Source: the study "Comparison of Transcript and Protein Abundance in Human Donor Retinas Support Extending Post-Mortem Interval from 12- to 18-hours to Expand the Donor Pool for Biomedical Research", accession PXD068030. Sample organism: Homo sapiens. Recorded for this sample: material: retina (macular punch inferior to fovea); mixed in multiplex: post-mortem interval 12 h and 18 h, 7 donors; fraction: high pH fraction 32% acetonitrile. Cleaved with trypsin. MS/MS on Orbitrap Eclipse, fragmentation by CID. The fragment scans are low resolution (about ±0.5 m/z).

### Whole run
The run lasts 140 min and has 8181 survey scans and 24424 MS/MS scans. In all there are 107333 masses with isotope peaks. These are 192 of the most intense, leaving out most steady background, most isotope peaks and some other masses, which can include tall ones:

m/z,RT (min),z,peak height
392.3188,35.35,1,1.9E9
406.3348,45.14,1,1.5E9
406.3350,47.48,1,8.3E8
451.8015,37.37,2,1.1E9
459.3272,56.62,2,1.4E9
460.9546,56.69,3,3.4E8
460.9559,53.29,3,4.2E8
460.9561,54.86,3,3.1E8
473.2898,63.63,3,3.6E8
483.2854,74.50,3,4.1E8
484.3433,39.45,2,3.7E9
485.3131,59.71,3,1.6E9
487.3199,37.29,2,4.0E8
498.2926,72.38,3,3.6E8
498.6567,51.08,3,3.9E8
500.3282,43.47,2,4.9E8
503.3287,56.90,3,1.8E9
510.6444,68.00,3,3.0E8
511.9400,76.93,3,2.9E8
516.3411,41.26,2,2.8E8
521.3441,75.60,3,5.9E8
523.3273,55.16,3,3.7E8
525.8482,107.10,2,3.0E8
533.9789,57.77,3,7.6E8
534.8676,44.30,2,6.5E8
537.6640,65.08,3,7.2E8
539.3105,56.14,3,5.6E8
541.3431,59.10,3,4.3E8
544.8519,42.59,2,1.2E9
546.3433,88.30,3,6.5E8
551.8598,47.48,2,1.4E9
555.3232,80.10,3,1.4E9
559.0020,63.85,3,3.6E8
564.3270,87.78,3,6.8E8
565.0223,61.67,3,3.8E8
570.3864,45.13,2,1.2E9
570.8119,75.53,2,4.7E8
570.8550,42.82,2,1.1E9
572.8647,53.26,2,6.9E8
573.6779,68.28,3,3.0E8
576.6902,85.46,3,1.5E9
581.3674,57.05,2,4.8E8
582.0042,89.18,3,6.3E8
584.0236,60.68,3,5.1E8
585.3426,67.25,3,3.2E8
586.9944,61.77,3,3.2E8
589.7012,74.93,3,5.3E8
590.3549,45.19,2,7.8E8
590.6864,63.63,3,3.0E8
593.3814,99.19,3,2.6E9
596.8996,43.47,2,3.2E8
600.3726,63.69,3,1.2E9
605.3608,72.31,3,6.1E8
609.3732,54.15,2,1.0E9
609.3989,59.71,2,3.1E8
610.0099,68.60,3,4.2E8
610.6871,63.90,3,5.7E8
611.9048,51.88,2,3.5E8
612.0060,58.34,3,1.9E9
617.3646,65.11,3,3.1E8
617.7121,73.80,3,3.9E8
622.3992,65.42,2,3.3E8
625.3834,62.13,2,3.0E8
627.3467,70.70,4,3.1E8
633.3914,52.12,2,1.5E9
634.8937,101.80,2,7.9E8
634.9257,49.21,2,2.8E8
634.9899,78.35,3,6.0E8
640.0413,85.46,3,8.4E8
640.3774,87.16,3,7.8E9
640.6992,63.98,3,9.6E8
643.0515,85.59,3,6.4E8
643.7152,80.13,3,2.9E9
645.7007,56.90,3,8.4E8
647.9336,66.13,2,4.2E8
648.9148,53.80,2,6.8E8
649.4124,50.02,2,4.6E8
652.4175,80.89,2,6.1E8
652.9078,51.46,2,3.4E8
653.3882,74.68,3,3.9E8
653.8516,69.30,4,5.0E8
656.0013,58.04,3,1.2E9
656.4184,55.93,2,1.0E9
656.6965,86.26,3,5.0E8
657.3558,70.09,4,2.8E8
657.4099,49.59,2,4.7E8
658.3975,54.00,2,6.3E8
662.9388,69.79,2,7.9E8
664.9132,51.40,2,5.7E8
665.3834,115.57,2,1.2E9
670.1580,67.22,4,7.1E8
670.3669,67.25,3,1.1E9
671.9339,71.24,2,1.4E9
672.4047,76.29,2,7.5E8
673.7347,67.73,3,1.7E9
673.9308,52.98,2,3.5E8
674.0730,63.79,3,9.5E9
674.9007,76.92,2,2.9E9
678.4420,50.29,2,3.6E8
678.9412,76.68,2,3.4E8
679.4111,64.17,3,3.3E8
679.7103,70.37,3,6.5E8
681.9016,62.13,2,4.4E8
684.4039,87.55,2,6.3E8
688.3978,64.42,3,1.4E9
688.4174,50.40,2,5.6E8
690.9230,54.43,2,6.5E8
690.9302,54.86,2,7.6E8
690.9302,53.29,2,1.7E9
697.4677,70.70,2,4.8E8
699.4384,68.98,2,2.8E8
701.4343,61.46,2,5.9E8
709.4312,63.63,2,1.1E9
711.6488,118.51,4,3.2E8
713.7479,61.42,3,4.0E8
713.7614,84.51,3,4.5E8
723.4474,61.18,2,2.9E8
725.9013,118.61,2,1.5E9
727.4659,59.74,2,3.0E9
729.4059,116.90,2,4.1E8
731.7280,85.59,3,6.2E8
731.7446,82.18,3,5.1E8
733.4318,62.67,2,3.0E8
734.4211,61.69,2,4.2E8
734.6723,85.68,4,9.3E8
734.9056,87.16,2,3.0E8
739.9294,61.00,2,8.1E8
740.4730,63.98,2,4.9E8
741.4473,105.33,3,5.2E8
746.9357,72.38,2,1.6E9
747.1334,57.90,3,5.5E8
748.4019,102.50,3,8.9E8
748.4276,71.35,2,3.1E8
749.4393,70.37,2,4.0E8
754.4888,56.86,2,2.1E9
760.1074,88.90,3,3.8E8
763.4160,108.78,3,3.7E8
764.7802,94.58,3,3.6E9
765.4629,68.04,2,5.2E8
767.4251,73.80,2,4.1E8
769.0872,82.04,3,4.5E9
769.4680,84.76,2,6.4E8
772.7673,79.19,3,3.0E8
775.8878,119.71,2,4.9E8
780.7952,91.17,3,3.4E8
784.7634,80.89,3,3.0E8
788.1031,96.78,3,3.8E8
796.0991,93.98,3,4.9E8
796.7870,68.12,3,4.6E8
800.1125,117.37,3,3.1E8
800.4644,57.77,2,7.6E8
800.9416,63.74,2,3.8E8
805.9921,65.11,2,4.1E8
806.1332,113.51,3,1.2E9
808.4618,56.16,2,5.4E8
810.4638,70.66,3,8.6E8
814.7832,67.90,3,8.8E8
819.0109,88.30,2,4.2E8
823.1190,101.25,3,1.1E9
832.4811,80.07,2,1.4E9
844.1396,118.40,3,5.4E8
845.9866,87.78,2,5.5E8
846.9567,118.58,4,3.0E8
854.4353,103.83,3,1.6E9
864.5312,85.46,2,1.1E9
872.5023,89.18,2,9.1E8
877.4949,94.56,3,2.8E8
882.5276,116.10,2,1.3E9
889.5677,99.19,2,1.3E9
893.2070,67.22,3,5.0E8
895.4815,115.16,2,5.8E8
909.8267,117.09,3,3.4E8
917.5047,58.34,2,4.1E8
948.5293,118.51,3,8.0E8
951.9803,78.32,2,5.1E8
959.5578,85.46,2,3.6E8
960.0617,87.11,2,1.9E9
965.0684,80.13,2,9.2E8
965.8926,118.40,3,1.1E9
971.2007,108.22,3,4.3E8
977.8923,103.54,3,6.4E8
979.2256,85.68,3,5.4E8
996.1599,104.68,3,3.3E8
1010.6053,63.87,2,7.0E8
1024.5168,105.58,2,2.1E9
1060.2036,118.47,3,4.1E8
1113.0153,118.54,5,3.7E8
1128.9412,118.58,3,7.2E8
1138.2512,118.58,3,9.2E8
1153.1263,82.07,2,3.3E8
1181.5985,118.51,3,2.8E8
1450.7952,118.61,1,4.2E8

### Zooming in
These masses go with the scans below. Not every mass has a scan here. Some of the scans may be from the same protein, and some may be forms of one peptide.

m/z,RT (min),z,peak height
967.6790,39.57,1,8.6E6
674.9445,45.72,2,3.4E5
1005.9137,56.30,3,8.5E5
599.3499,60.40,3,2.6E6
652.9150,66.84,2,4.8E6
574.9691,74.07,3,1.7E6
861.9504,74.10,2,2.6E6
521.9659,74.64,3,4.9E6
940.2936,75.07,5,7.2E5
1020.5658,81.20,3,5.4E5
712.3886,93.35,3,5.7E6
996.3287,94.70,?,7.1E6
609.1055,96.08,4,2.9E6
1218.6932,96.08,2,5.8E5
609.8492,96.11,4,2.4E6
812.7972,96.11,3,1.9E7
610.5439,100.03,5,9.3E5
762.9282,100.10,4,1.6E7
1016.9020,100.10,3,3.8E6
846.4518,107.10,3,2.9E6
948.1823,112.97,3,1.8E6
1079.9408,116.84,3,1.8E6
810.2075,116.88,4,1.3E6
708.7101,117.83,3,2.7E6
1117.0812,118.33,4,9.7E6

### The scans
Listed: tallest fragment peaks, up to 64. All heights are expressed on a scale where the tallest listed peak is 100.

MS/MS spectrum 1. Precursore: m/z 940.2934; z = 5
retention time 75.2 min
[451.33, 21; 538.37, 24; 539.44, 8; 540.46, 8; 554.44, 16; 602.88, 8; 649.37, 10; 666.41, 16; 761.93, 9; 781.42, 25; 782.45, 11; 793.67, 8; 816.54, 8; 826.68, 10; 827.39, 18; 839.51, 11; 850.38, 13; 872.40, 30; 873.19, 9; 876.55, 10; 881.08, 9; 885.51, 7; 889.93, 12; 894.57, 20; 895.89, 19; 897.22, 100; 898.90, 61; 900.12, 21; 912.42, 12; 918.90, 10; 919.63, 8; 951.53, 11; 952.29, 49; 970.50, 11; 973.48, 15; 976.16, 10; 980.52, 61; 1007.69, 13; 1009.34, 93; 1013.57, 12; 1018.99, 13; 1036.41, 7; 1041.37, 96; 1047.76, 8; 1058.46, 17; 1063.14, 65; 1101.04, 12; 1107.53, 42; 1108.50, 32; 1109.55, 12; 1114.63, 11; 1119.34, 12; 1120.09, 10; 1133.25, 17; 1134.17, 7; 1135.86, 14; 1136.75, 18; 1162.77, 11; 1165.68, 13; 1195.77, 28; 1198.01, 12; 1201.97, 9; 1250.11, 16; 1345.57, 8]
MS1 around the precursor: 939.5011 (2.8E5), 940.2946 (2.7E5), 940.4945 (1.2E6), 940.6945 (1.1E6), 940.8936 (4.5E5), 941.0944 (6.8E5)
Candidate sequences:
* [TMTpro]-FM[Oxidation]RLPLISVALVQGWALGGGAEFTTAC[Carbamidomethyl]DFRLMTPESK[TMTpro] via the M+3 peak - 25%
* [TMTpro]-SFLENPLTAATK[TMTpro]AMMSINGDEDSAAALGLLYDYYK[TMTpro] via the M+1 peak - 10%
Protein: Ethylmalonyl-CoA decarboxylase (ECHDC1, Q9NTX5), if the peptide is right
Explained peaks (best match):
b11 2+	781.42
y2	538.37
y1	451.33
y20 3+	827.39
b19 2+	1165.68
y16 2+	1119.34
y3-H2O	649.37
y2 isotope	539.44

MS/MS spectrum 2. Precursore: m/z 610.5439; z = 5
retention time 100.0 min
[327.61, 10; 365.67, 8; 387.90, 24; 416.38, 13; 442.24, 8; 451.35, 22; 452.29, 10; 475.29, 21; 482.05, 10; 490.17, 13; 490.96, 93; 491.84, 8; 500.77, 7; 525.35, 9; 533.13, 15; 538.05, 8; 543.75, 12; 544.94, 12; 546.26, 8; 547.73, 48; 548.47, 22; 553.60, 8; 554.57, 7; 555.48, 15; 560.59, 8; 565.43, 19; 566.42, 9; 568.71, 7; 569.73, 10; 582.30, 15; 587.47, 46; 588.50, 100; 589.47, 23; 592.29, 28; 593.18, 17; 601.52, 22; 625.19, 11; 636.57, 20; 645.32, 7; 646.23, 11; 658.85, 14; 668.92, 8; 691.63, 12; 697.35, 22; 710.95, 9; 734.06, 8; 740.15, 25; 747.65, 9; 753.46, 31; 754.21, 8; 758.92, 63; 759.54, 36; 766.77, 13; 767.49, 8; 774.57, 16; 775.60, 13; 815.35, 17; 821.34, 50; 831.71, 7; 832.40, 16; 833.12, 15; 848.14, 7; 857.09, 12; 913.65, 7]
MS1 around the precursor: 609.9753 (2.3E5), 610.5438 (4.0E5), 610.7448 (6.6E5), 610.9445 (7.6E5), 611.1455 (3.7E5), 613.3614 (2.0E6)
Candidate sequences:
* [TMTpro]-GIIWGEDTLMEYLENPK[TMTpro]K[TMTpro] - 99%
Protein: Cytochrome c (CYCS, P99999)
Explained peaks:
b3	588.50
y3 2+	490.96
y15 3+	821.34
y9 3+	587.47
y14 3+	759.54
b3 isotope	589.47
y1	451.35
b2	475.29
b4	774.57
b12 2+	857.09
b10 2+	710.95
b9 2+	645.32
b12-H2O 2+	848.14
b13 2+	913.65
b5	831.71

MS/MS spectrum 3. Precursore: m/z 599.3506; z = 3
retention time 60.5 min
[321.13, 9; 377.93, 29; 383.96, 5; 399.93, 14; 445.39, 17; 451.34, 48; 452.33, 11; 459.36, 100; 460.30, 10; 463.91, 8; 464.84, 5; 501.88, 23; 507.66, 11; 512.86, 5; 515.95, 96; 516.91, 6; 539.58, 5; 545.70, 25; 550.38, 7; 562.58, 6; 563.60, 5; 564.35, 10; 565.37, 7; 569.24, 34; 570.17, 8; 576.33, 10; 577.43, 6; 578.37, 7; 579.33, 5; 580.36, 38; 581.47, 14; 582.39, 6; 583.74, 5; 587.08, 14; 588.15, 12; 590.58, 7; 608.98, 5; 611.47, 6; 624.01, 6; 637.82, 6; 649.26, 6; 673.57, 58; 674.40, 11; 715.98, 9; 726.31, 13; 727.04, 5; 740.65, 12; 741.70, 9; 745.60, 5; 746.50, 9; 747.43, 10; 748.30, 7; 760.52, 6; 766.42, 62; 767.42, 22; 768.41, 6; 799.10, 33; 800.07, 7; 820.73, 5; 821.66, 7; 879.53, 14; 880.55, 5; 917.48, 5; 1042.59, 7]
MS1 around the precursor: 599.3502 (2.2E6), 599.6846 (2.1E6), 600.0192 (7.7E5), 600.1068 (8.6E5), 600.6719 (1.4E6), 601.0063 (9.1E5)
Candidate sequences:
* [TMTpro]-QHALYIWEK[TMTpro] - 98%
Protein: Retinoblastoma-binding protein 5 (RBBP5, Q15291)
Explained peaks:
b5 2+	459.36
b6 2+	515.95
y3	766.42
b8 2+	673.57
y1	451.34
y2	580.36
b4 2+	377.93
y3 isotope	767.42
y4	879.53
y2 isotope	581.47
y1 isotope	452.33
b3 2+	321.13
y5	1042.59
y6 2+	578.37
b7 2+	608.98
b5	917.48
y4 isotope	880.55

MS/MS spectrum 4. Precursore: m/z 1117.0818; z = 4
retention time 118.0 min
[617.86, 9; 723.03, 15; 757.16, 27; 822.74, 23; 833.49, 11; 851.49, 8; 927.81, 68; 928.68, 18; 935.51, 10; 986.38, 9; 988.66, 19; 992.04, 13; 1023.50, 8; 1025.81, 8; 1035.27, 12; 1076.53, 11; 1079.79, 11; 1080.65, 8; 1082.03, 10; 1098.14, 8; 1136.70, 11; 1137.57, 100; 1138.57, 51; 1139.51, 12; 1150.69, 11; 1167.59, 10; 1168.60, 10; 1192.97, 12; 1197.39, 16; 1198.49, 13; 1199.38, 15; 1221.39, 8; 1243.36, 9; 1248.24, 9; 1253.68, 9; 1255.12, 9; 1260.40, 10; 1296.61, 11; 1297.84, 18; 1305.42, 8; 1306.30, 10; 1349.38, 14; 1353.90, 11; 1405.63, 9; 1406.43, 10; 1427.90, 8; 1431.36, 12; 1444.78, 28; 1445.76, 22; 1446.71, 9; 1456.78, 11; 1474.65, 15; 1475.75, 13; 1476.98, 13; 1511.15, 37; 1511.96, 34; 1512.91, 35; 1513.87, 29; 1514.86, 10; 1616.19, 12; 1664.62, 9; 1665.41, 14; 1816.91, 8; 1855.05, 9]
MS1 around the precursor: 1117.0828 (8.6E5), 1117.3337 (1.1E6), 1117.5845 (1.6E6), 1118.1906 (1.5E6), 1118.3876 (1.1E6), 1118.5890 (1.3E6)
Candidate sequences:
* [TMTpro]-MQSSIN[Deamidated]GNPPLPNPFGDPNLSQPIMPIQQNVADILFVR via the M+1 peak - 80%
* [TMTpro]-MQSSINGN[Deamidated]PPLPNPFGDPNLSQPIMPIQQNVADILFVR via the M+1 peak - 5%
Protein: Ubiquitin carboxyl-terminal hydrolase 9X (USP9X, Q93008)
Explained peaks (best match):
b8	1137.57
y16 2+	927.81
b8 isotope	1138.57
y27 2+	1511.15
y13	1512.91
y13 isotope	1513.87
b11	1444.78
y13 2+	757.16
y14 2+	822.74
b11 isotope	1445.76
y21 2+	1197.39
y29 2+	1616.19
y18 2+	1035.27
y7	833.49
b22 2+	1306.30
y30 2+	1664.62
y25 2+	1405.63
y22 2+	1255.12
b5	851.49
b7	1023.50
b31 2+	1816.91
b11-NH3	1427.90

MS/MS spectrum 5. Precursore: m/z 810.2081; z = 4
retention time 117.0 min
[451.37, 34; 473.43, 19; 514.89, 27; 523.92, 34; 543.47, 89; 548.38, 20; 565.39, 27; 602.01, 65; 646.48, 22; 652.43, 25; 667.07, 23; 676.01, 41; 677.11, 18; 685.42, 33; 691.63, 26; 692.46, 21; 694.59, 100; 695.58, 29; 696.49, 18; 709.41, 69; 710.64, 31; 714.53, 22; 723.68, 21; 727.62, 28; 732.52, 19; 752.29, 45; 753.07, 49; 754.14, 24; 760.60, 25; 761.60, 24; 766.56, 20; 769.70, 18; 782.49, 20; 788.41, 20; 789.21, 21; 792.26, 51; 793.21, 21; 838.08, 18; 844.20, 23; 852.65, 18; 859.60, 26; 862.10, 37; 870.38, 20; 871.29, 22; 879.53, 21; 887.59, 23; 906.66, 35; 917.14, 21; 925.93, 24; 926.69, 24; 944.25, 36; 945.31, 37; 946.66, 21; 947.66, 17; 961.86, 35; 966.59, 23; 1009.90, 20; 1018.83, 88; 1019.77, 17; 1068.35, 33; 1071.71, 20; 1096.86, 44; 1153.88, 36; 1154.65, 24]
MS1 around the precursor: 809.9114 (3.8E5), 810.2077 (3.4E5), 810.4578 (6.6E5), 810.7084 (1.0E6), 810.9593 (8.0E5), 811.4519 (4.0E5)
Candidate sequences:
* [TMTpro]-LVELDATGVNADITITDIISGLGSNK[TMTpro] - 99%
Protein: Protein zyg-11 homolog B (ZYG11B, Q9C0D3)
Explained peaks:
y17 2+	1018.83
y4	709.41
y19 2+	1096.86
y16 2+	961.86
b15-H2O 2+	906.66
y1	451.37
y18 2+	1068.35
y2	565.39
y3	652.43
y15 2+	925.93
y7	966.59
b3	646.48
y6	879.53
y2-NH3	548.38

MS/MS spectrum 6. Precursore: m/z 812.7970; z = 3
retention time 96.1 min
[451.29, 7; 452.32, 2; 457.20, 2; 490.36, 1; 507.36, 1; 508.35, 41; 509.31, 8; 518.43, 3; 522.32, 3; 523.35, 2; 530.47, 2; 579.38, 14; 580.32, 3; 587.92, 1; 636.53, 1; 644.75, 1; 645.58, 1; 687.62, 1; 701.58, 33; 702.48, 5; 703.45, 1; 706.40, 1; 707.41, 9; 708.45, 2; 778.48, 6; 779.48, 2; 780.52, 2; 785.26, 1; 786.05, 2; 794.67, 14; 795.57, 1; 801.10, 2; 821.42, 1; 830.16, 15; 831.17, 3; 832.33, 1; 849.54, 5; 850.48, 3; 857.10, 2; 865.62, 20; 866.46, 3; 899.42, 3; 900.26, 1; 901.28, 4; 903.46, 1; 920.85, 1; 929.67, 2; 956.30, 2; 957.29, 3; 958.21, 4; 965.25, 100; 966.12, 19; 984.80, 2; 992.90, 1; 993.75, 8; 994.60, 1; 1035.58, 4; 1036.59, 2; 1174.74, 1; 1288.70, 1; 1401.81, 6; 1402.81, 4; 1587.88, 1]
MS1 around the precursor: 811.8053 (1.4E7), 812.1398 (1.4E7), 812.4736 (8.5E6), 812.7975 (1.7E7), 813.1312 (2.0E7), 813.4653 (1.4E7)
Candidate sequences:
* [TMTpro]-ALTLQDLDNIWAAQAGK[TMTpro] - 99%
Protein: Ubiquitin carboxyl-terminal hydrolase 9X (USP9X, Q93008) (or a close relative)
Explained peaks:
b15 2+	965.25
y2	508.35
b10 2+	701.58
b13 2+	865.62
b12 2+	830.16
y3	579.38
b11 2+	794.67
y4	707.41
b16 2+	993.75
y2 isotope	509.31
y1	451.29
b10	1401.81
y5	778.48
y6	849.54
y7	1035.58
b10 isotope	1402.81
y7 2+	518.43
y3 isotope	580.32
y6 isotope	850.48
y4 isotope	708.45
y1 isotope	452.32
y7 isotope	1036.59
y5 isotope	779.48
b9	1288.70

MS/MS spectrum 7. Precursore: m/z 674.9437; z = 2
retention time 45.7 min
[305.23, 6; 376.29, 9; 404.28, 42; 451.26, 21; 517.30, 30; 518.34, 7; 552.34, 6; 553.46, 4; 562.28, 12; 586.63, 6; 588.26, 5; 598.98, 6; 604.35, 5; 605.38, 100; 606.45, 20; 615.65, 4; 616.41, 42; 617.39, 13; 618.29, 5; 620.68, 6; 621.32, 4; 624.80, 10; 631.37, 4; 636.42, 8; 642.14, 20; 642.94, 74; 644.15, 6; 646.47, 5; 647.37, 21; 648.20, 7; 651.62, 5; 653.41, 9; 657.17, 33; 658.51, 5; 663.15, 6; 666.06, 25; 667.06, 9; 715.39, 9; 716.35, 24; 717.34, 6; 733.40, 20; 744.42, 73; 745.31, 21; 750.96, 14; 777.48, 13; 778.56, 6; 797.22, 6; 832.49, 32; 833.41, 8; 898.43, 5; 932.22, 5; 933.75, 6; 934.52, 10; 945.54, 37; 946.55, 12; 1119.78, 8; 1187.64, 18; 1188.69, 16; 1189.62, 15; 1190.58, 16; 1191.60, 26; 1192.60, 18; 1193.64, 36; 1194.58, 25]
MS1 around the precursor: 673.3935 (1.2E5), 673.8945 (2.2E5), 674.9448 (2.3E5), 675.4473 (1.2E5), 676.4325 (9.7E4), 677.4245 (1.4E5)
Candidate sequences:
* [TMTpro]-VIVQPGK[TMTpro] - 98%
Protein: Leucine-rich repeat, immunoglobulin-like domain and transmembrane domain-containing protein 1 (LRIT1, Q9P2V4) (or a close relative)
Explained peaks:
y3	605.38
b4	744.42
b1	404.28
b3	616.41
y6	945.54
y5	832.49
b2	517.30
prec-H2O 2+	666.06
y4-NH3	716.35
b4 isotope	745.31
y1	451.26
y4	733.40
y3 isotope	606.45
b3 isotope	617.39
y6 isotope	946.55
a1	376.29
y4-H2O	715.39
y5 isotope	833.41
b2 isotope	518.34
y4-NH3 isotope	717.34
b6	898.43

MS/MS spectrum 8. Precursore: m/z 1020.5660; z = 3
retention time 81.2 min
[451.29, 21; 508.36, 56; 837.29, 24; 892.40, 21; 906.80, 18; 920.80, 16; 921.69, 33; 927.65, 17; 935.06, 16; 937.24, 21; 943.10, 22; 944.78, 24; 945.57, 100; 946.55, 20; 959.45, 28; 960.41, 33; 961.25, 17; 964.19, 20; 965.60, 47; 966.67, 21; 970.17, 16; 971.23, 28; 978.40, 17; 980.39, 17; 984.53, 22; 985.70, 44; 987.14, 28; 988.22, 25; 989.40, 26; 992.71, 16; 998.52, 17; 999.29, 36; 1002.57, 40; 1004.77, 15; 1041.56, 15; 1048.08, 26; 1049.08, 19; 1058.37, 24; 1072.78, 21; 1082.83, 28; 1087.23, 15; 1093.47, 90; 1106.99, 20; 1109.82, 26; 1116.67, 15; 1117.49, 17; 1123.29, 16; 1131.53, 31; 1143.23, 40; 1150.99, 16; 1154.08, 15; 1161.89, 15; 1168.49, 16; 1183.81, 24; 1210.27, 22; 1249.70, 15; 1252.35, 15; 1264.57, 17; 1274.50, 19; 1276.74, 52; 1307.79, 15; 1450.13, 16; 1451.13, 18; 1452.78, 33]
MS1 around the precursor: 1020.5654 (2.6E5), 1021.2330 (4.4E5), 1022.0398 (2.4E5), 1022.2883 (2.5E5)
Candidate sequences:
* [TMTpro]-SAVFQQPVIFLGADVTHPPAGDGK[TMTpro] - 99%
Protein: Protein argonaute-1 (AGO1, Q9UL18)
Explained peaks:
y7	945.57
y2	508.36
b22 2+	1276.74
b6	965.60
y17 2+	999.29
y8	1082.83
y18 2+	1048.08
b17 2+	1058.37
y9	1183.81
b21-H2O 2+	1210.27
b6 isotope	966.67
y1	451.29
b18 2+	1106.99
y7 isotope	946.55
y7-H2O	927.65
y21 2+	1249.70
b8	1161.89

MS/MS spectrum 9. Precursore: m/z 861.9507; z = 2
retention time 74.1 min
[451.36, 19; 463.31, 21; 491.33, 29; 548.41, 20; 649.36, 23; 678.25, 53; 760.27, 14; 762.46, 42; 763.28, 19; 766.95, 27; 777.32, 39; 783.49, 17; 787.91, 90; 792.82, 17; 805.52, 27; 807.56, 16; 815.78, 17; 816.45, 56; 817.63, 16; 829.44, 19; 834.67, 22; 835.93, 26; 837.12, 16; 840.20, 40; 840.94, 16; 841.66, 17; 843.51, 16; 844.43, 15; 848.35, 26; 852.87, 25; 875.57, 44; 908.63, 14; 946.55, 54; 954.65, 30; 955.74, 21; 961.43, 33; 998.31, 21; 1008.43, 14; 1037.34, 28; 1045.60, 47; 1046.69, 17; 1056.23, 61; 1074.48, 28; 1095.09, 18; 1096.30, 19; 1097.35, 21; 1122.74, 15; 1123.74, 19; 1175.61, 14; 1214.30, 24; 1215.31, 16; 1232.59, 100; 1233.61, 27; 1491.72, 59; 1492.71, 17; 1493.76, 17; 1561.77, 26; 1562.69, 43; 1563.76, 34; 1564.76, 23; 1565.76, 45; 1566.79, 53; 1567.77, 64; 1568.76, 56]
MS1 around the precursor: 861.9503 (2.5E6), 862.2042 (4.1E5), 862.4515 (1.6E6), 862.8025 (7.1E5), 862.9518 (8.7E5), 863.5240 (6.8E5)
Candidate sequences:
* [TMTpro]-WGTLLAVGC[Carbamidomethyl]NDGR - 99%
Protein: Retinoblastoma-binding protein 5 (RBBP5, Q15291)
Explained peaks:
y12	1232.59
b11	1491.72
b6	946.55
y6	678.25
b7	1045.60
b5	875.57
b4	762.46
y7	777.32
y9	961.43
b1	491.33
y10	1074.48
y12 isotope	1233.61
y8	848.35
prec-H2O 2+	852.87
b3	649.36
a1	463.31
b2	548.41
b4 isotope	763.28
b7 isotope	1046.69
b11 isotope	1492.71
y7-NH3	760.27
y11	1175.61

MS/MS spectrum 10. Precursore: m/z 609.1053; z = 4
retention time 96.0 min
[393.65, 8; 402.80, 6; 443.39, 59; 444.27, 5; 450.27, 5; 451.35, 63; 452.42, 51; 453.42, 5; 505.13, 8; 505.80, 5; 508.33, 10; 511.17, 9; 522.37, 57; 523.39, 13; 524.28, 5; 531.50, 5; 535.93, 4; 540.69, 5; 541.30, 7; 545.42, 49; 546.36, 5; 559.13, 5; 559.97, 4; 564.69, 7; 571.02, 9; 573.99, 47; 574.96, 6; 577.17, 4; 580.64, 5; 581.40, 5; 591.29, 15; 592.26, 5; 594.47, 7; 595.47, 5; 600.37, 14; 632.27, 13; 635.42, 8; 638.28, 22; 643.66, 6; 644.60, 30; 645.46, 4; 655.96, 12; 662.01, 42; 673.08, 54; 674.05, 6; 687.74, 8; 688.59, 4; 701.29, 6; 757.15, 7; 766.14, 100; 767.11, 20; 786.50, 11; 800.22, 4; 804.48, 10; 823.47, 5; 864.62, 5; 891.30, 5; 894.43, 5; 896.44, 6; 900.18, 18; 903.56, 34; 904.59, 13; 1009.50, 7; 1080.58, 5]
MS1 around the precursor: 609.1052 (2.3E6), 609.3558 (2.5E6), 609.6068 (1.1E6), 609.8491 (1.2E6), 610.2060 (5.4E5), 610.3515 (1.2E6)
Candidate sequences:
* [TMTpro]-DLLGTVWGGPANLEAIAK[TMTpro] - 99%
Protein: Ethylmalonyl-CoA decarboxylase (ECHDC1, Q9NTX5)
Explained peaks:
y12 2+	766.14
y1	451.35
y2	522.37
y11 2+	673.08
b8 2+	573.99
b6	903.56
y10 2+	644.60
b15 2+	900.18
b6 isotope	904.59
y2 isotope	523.39
b5-H2O	786.50
b5	804.48
y3	635.42

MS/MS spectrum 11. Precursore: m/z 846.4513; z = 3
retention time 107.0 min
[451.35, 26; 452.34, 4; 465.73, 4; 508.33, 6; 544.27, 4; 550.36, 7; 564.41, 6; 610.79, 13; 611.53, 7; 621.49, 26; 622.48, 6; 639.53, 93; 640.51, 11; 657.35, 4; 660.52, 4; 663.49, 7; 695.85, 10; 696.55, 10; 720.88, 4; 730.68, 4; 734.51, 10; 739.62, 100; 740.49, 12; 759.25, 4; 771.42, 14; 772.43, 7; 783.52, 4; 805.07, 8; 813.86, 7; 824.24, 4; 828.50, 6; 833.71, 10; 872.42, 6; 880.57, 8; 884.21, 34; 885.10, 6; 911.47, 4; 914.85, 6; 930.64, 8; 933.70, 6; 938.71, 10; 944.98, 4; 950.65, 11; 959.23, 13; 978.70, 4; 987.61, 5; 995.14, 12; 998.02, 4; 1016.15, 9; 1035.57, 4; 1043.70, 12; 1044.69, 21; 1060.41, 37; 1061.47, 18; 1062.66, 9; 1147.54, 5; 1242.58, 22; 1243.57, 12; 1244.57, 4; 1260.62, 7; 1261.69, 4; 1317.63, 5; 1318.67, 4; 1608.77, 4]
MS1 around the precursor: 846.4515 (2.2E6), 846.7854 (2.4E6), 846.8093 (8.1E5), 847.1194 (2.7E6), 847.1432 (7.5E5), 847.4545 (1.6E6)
Candidate sequences:
* NWIEEVTGMSIGPNFQLGLK[TMTpro] - 99%
Protein: Calponin-3 (CNN3, Q15417)
Explained peaks:
y11 2+	739.62
y9 2+	639.53
b9	1060.41
y14 2+	884.21
y1	451.35
y3	621.49
b11-H2O	1242.58
b9 isotope	1061.47
b6	771.42
y8 2+	610.79
b17 2+	959.23
b11-H2O isotope	1243.57
y13 2+	833.71
y10 2+	695.85
y4	734.51
y12 2+	805.07
b11	1260.62
b6 isotope	772.43
y15 2+	933.70
y3 isotope	622.48
b7	872.42
y2	564.41
b10	1147.54
b18 2+	987.61
b12	1317.63
y1 isotope	452.34
y16 2+	998.02
b11 isotope	1261.69
b12 isotope	1318.67
b8-H2O	911.47

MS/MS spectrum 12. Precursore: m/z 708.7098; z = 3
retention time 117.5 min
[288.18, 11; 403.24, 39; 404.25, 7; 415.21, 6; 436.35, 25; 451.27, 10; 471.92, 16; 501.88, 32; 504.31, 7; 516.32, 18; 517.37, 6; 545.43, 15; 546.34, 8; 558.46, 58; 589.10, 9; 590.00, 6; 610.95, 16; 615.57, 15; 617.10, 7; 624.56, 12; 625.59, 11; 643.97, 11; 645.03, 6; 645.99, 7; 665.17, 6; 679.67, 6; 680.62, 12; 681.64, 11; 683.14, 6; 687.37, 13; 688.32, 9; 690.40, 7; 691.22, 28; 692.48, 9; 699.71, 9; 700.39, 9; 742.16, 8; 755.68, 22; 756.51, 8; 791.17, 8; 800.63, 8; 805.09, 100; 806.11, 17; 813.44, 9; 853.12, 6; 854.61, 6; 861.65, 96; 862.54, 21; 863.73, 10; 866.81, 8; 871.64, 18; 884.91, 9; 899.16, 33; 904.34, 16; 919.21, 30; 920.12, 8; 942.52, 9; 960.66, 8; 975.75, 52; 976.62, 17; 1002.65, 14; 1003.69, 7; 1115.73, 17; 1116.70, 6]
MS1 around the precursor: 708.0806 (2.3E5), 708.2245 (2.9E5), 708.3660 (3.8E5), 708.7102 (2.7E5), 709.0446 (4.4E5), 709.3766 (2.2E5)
Candidate sequences:
* [TMTpro]-AQPVIEFMC[Carbamidomethyl]EVLDIR - 90%
Protein: Protein argonaute-1 (AGO1, Q9UL18)
Explained peaks:
b11 2+	805.09
b12 2+	861.65
b14 2+	975.75
y3	403.24
b13 2+	919.21
b9 2+	691.22
b10 2+	755.68
y4	516.32
y7	904.34
b8 2+	610.95
b7 2+	545.43
y5	615.57
y2	288.18
b6	942.52
b5	813.44
b4	700.39
y3 isotope	404.25
b2	504.31
y4 isotope	517.37

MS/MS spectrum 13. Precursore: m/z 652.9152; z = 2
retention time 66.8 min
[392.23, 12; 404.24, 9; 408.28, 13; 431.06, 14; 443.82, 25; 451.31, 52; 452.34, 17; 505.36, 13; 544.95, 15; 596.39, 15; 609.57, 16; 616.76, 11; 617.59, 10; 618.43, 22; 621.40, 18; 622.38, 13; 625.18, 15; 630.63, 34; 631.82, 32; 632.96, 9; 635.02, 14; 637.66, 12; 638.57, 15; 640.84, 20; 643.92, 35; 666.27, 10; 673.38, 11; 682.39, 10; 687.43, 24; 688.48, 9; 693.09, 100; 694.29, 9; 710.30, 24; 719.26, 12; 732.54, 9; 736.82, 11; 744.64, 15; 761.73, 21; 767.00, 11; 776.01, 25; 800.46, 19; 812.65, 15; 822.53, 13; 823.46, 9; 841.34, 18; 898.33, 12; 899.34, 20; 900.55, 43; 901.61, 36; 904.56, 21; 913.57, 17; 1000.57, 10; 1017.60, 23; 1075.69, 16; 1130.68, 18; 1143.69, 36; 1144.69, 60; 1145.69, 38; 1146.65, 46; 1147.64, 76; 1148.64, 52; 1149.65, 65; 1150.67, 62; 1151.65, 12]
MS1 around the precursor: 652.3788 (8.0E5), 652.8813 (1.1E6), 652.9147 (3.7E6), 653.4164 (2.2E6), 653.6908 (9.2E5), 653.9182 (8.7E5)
Candidate sequences:
* [TMTpro]-SLLGGTALLR - 90%
Protein: Leucine-rich repeat, immunoglobulin-like domain and transmembrane domain-containing protein 1 (LRIT1, Q9P2V4)
Explained peaks:
prec-H2O 2+	643.92
y7	687.43
b8	1017.60
b3	618.43
b7	904.56
y8	800.46
b9	1130.68
y9	913.57
b2	505.36
b1	392.23
y7 isotope	688.48
b5	732.54

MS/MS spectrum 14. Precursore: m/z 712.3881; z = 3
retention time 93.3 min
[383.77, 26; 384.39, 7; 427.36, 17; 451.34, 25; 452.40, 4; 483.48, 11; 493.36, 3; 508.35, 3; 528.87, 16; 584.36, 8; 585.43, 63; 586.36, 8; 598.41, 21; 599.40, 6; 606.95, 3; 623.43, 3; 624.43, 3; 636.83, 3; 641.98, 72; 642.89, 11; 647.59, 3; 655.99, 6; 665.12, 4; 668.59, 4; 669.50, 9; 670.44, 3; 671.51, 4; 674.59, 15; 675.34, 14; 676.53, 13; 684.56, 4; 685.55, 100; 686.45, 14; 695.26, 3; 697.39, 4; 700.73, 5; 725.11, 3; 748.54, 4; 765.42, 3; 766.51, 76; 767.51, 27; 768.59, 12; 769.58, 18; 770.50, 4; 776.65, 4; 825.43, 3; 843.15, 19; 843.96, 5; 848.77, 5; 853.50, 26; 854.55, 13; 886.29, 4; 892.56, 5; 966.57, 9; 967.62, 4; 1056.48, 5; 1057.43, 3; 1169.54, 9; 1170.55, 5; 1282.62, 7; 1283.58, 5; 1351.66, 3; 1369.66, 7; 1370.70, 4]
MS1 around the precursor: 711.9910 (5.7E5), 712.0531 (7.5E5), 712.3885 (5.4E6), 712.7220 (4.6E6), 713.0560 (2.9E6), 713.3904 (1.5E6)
Candidate sequences:
* [TMTpro]-GC[Trioxidation]ALQC[Carbamidomethyl]AILSPAFK[TMTpro] - 85%
Protein: Heat shock 70 kDa protein 4L (HSPA4L, O95757) (or a close relative)
Explained peaks:
b10 2+	685.55
y4	766.51
b9 2+	641.98
b8 2+	585.43
y4 isotope	767.51
y4 2+	383.77
y5	853.50
y1	451.34
y2	598.41
b13 2+	843.15
b12 2+	769.58
y5 2+	427.36
b7 2+	528.87
y5 isotope	854.55
b8	1169.54
y3	669.50
y6	966.57
b3	584.36
b10	1369.66
b9	1282.62
y2 isotope	599.40
y9 2+	655.99
b8 isotope	1170.55
b7	1056.48
b9 isotope	1283.58
b4	697.39
b10 isotope	1370.70
y6 isotope	967.62
y1 isotope	452.40
y11 2+	776.65
y4-H2O	748.54
b5	825.43
b10-H2O	1351.66
y3 isotope	670.44
b7 isotope	1057.43

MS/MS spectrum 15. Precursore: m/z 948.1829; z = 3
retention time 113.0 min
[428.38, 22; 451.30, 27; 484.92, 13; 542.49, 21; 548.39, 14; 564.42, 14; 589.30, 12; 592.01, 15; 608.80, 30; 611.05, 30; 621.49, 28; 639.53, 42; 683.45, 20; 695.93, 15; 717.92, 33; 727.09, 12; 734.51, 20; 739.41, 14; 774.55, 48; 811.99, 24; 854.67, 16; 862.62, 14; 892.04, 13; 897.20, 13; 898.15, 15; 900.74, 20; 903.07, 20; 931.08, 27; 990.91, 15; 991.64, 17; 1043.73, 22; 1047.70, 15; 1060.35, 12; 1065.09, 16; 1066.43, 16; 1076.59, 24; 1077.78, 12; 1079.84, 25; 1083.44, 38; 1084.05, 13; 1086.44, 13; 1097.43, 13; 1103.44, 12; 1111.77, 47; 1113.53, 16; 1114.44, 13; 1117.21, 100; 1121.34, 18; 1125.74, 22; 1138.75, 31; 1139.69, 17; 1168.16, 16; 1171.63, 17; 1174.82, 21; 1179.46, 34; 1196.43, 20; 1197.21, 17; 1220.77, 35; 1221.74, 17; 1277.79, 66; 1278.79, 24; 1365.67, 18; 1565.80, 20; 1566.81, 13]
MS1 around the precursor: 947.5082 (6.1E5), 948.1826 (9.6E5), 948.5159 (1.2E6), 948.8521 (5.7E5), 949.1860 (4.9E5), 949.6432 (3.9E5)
Compared with scan 11, this peptide measures about 305.19 Da heavier. Shared peaks include scan 11's y1, y2, y3, y4, y8 2+, y9 2+, y10 2+ and y11 2+. Shifted by that mass, divided by the ion's charge: scan 11's b6 to 1076.59, b9 to 1365.67, b11 to 1565.80, b17 2+ to 1111.77.
Candidate sequences:
* [TMTpro]-N[Deamidated]WIEEVTGMSIGPNFQLGLK[TMTpro] - 90%
Protein: Calponin-3 (CNN3, Q15417)
Explained peaks:
y9	1277.79
b11-H2O 2+	774.55
b17 2+	1111.77
y9 2+	639.53
y8	1220.77
b10-H2O 2+	717.92
y8 2+	611.05
y3	621.49
y1	451.30
b12 2+	811.99
y9 isotope	1278.79
b6	1076.59
b11	1565.80
y4	734.51
b9	1365.67
y8 isotope	1221.74
y10 2+	695.93
y5	862.62
y11 2+	739.41
y2	564.42
b11 isotope	1566.81
b6 isotope	1077.78
b2-NH3 or b7 2+	589.30
b10 2+	727.09

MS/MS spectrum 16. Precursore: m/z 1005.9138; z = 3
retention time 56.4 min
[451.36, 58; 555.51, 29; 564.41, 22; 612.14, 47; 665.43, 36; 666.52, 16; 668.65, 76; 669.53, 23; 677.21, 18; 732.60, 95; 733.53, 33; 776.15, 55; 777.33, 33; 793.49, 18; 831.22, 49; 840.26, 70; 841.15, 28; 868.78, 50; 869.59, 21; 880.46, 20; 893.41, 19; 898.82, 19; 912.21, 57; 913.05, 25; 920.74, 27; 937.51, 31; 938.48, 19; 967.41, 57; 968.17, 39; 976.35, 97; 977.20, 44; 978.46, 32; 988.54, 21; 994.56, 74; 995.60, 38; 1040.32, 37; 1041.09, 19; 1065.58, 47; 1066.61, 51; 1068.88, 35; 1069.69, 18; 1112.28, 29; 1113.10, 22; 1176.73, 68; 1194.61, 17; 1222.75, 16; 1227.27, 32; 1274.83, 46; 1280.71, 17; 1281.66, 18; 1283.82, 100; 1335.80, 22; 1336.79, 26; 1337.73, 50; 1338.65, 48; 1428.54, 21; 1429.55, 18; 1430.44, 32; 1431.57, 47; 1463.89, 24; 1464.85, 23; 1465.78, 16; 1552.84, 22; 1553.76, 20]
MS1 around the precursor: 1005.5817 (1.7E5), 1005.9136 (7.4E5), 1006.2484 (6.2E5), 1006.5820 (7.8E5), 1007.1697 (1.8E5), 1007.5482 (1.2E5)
Candidate sequences:
* [TMTpro]-K[TMTpro]TAAELLQSQGSQAGGSQTLK[TMTpro] - 99%
Protein: Septin-6 (SEPTIN6, Q14141)
Explained peaks:
b13 2+	976.35
b8 2+	732.60
b7 2+	668.65
y7	994.56
b10 2+	840.26
y1	451.36
b12 2+	912.21
b9 2+	776.15
b11 2+	868.78
y11	1337.73
y11 isotope	1338.65
y8	1065.58
b6 2+	612.14
y7 isotope	995.60
b15 2+	1040.32
y3	665.43
b16 2+	1068.88
y6	937.51
b17 2+	1112.28
b5 2+	555.51
b8	1463.89
b8 isotope	1464.85
b7	1335.80
y2	564.41
y13	1552.84
y5	880.46
y13 isotope	1553.76
y6 isotope	938.48
y4	793.49
y10	1280.71
b6	1222.75
y3 isotope	666.52

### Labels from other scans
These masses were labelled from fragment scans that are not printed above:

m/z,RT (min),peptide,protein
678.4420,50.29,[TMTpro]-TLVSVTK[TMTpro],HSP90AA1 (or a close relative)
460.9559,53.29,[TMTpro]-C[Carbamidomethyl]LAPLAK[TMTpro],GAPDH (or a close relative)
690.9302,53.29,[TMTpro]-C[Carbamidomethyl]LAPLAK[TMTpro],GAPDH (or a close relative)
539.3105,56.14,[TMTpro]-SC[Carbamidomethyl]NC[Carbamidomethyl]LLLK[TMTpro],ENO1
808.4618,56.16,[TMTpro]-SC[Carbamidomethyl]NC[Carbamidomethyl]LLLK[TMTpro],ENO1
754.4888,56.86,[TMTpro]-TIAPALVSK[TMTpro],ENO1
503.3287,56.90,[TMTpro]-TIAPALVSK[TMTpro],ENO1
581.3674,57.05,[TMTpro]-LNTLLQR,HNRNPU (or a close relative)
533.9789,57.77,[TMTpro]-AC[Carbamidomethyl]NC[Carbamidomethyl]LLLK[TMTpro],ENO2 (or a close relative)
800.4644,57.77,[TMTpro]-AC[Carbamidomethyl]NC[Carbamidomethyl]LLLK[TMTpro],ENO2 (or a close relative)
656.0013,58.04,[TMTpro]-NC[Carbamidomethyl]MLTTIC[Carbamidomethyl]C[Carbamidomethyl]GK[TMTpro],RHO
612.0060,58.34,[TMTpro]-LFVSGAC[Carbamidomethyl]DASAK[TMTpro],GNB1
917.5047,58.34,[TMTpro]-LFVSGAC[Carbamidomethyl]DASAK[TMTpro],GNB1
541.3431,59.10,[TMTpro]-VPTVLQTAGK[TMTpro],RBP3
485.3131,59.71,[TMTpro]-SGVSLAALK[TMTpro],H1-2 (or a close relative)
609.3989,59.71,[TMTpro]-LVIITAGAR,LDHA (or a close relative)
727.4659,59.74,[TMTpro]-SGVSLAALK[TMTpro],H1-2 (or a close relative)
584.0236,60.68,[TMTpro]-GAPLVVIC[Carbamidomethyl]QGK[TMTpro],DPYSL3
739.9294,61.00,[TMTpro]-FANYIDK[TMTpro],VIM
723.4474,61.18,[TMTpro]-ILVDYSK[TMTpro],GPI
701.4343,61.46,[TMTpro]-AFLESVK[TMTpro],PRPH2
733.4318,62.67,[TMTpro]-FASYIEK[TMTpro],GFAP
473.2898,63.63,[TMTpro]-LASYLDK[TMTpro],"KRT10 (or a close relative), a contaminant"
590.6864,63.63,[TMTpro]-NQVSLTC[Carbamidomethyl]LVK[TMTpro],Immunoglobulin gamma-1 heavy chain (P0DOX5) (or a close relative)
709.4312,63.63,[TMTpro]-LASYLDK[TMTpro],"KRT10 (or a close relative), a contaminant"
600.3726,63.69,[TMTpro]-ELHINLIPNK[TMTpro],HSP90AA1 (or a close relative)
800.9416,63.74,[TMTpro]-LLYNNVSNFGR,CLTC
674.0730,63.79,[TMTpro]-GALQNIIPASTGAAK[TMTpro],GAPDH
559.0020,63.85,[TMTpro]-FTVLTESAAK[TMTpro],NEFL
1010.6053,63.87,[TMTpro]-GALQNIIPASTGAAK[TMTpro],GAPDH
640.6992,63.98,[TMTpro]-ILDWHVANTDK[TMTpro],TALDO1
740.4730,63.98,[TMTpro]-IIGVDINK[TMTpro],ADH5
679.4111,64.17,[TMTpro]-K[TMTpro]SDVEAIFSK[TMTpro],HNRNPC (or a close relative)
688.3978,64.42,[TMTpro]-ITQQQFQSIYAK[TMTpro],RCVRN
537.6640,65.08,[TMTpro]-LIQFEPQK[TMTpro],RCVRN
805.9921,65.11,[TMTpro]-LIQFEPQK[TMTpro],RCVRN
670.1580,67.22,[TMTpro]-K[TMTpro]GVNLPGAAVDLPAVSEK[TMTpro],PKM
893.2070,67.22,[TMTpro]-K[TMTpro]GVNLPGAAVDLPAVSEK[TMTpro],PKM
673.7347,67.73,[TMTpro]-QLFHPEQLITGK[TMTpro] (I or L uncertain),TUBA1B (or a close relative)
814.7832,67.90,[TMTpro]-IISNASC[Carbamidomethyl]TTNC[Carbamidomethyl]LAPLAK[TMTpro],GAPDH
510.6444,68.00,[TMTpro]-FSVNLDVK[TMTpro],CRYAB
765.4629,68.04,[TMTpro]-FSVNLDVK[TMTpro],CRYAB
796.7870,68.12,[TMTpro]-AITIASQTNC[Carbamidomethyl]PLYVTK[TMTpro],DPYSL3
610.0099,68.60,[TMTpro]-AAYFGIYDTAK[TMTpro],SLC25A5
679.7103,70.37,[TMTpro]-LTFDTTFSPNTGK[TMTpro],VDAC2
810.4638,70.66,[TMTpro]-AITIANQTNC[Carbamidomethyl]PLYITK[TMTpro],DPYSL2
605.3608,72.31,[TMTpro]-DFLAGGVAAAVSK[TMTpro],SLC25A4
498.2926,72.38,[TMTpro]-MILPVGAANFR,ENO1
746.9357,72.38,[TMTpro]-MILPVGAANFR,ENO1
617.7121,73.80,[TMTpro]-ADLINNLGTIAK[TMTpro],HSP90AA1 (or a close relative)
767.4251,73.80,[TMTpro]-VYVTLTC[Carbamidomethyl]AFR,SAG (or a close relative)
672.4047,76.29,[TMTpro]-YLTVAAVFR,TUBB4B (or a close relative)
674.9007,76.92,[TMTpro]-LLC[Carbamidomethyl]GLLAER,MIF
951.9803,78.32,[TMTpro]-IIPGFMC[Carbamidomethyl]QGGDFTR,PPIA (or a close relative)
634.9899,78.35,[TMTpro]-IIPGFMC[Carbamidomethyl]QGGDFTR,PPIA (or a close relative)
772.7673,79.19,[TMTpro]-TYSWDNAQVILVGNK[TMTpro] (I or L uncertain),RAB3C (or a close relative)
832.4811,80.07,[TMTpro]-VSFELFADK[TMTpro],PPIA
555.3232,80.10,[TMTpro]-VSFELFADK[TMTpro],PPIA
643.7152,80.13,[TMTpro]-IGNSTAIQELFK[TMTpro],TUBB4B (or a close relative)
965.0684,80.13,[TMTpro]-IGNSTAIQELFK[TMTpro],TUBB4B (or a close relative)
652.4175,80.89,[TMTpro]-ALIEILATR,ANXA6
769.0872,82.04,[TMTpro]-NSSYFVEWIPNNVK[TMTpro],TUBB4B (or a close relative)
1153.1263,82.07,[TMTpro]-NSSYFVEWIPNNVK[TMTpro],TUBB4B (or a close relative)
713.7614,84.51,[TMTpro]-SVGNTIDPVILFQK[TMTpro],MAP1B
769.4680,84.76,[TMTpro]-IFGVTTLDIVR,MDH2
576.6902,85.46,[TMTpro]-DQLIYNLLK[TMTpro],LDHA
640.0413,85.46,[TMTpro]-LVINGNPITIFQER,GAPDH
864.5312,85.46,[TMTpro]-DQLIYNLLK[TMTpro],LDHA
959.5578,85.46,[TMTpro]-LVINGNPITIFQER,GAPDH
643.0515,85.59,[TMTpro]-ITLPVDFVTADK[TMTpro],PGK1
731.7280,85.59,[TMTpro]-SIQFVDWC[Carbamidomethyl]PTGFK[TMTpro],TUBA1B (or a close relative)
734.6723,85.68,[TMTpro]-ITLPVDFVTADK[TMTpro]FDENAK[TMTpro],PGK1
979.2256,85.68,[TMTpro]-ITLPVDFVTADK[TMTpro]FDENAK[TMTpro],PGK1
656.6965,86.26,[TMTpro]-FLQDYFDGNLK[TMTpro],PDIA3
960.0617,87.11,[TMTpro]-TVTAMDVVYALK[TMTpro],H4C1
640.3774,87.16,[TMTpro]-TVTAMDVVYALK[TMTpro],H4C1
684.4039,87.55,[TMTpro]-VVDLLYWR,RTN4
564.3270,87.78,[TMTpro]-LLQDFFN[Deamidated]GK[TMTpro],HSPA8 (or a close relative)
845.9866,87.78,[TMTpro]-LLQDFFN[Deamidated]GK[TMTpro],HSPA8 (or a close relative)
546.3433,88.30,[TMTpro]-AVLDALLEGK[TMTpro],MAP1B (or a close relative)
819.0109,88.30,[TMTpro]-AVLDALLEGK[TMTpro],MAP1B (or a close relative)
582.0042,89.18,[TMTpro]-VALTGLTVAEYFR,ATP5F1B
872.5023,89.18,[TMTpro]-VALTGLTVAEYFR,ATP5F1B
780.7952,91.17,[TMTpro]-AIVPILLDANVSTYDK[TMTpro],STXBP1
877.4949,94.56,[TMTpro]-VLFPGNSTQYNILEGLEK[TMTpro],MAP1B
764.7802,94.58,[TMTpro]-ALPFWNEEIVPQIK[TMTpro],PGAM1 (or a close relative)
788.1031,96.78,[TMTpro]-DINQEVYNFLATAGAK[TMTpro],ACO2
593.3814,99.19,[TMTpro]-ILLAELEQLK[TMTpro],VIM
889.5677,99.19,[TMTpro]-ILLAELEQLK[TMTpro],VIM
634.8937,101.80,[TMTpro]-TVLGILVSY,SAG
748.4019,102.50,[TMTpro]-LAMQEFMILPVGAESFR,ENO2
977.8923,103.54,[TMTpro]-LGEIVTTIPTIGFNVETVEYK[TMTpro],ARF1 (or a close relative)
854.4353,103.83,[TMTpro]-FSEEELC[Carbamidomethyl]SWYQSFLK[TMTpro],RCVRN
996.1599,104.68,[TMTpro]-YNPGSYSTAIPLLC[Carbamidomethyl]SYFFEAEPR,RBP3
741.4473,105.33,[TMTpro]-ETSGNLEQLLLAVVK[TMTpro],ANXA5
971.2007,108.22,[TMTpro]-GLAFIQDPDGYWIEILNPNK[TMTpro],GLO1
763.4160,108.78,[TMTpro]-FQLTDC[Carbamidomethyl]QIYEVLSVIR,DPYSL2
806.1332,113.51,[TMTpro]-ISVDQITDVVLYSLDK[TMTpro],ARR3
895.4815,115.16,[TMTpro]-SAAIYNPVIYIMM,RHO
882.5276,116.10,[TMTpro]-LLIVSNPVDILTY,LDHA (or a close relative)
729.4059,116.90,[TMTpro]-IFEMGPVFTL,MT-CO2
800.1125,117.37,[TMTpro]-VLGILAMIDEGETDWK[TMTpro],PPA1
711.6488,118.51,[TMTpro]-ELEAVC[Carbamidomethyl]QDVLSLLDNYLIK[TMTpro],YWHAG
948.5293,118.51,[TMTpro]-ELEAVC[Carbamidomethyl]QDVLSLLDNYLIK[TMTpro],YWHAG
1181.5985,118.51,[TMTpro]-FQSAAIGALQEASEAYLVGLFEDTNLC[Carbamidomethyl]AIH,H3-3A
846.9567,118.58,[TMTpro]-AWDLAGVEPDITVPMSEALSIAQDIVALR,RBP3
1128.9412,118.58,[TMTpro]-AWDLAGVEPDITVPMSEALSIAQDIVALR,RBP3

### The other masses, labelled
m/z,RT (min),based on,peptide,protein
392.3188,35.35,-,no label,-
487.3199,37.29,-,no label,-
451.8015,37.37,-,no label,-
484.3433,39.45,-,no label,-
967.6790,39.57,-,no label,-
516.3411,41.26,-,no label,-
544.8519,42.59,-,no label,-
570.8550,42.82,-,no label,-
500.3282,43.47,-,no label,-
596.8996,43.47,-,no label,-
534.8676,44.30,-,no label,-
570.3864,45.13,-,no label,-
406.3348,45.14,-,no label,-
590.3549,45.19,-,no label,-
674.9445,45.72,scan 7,[TMTpro]-VIVQPGK[TMTpro],LRIT1 (or a close relative)
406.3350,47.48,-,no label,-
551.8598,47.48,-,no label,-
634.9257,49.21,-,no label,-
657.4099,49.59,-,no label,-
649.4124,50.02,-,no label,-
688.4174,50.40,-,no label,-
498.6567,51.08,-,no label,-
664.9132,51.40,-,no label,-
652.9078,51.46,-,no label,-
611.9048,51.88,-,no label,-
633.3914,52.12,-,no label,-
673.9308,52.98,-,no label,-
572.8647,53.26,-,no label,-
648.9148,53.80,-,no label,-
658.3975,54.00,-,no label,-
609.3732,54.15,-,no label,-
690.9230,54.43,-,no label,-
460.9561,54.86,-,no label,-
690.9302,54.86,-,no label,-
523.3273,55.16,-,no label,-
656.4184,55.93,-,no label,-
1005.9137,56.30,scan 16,[TMTpro]-K[TMTpro]TAAELLQSQGSQAGGSQTLK[TMTpro],SEPTIN6
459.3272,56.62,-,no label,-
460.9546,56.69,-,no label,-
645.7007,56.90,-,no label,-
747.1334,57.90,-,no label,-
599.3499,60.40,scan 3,[TMTpro]-QHALYIWEK[TMTpro],RBBP5
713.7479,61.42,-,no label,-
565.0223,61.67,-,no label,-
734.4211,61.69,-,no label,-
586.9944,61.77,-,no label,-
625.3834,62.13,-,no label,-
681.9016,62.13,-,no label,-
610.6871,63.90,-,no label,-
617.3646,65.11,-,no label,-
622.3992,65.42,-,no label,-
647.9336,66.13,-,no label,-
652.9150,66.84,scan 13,[TMTpro]-SLLGGTALLR,LRIT1
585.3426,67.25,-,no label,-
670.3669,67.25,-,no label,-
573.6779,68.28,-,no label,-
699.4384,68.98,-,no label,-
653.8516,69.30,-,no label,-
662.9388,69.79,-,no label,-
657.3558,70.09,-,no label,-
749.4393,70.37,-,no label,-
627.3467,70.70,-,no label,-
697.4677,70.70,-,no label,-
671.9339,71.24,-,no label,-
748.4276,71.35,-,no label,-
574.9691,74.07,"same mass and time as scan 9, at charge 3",[TMTpro]-WGTLLAVGC[Carbamidomethyl]NDGR,RBBP5
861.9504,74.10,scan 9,[TMTpro]-WGTLLAVGC[Carbamidomethyl]NDGR,RBBP5
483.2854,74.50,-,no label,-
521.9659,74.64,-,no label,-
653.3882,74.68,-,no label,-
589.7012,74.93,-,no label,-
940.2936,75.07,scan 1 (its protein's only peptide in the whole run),[TMTpro]-FM[Oxidation]RLPLISVALVQGWALGGGAEFTTAC[Carbamidomethyl]DFRLMTPESK[TMTpro] via the M+3 peak (only a guess),"ECHDC1, if the peptide is right (rests on one peptide)"
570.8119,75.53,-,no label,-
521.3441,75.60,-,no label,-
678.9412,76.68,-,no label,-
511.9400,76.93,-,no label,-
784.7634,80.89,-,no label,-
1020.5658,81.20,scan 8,[TMTpro]-SAVFQQPVIFLGADVTHPPAGDGK[TMTpro],AGO1
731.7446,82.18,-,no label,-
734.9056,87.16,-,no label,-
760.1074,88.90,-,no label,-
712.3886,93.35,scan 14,[TMTpro]-GC[Trioxidation]ALQC[Carbamidomethyl]AILSPAFK[TMTpro],HSPA4L (or a close relative)
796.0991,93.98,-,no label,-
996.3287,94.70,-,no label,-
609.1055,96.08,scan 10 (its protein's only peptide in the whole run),[TMTpro]-DLLGTVWGGPANLEAIAK[TMTpro],ECHDC1 (rests on one peptide)
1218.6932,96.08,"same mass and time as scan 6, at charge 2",[TMTpro]-ALTLQDLDNIWAAQAGK[TMTpro],USP9X (or a close relative)
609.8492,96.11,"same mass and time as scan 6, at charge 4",[TMTpro]-ALTLQDLDNIWAAQAGK[TMTpro],USP9X (or a close relative)
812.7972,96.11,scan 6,[TMTpro]-ALTLQDLDNIWAAQAGK[TMTpro],USP9X (or a close relative)
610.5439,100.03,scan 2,[TMTpro]-GIIWGEDTLMEYLENPK[TMTpro]K[TMTpro],CYCS
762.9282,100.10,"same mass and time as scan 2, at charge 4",[TMTpro]-GIIWGEDTLMEYLENPK[TMTpro]K[TMTpro],CYCS
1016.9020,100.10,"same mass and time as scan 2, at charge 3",[TMTpro]-GIIWGEDTLMEYLENPK[TMTpro]K[TMTpro],CYCS
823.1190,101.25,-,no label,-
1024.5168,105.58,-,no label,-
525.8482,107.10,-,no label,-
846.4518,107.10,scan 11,NWIEEVTGMSIGPNFQLGLK[TMTpro],CNN3
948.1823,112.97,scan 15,[TMTpro]-N[Deamidated]WIEEVTGMSIGPNFQLGLK[TMTpro],CNN3
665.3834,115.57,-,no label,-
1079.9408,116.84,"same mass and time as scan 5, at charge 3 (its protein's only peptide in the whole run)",[TMTpro]-LVELDATGVNADITITDIISGLGSNK[TMTpro],ZYG11B (rests on one peptide)
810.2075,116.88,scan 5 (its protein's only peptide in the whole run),[TMTpro]-LVELDATGVNADITITDIISGLGSNK[TMTpro],ZYG11B (rests on one peptide)
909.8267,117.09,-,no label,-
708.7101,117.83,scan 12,[TMTpro]-AQPVIEFMC[Carbamidomethyl]EVLDIR,AGO1
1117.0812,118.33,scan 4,[TMTpro]-MQSSIN[Deamidated]GNPPLPNPFGDPNLSQPIMPIQQNVADILFVR via the M+1 peak (uncertain),USP9X
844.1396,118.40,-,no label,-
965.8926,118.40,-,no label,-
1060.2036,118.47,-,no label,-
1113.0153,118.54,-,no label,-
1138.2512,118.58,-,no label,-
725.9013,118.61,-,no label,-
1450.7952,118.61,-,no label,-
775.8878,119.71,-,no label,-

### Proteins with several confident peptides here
- Scans 3 and 9: 2 peptides of Retinoblastoma-binding protein 5 (RBBP5, Q15291). These scans cover residues 35-47 and 273-281 of its 538 residues.
- Scans 4 and 6: 2 peptides of Ubiquitin carboxyl-terminal hydrolase 9X (USP9X, Q93008). These scans cover residues 425-441 and 2245-2282 of its 2554 residues. 1 of the peptides could also come from a close relative.
- Scans 7 and 13: 2 peptides of Leucine-rich repeat, immunoglobulin-like domain and transmembrane domain-containing protein 1 (LRIT1, Q9P2V4). These scans cover residues 265-274 and 474-480 of its 623 residues. 1 of the peptides could also come from a close relative.
- Scans 8 and 12: 2 peptides of Protein argonaute-1 (AGO1, Q9UL18). These scans cover residues 225-239 and 582-605 of its 857 residues.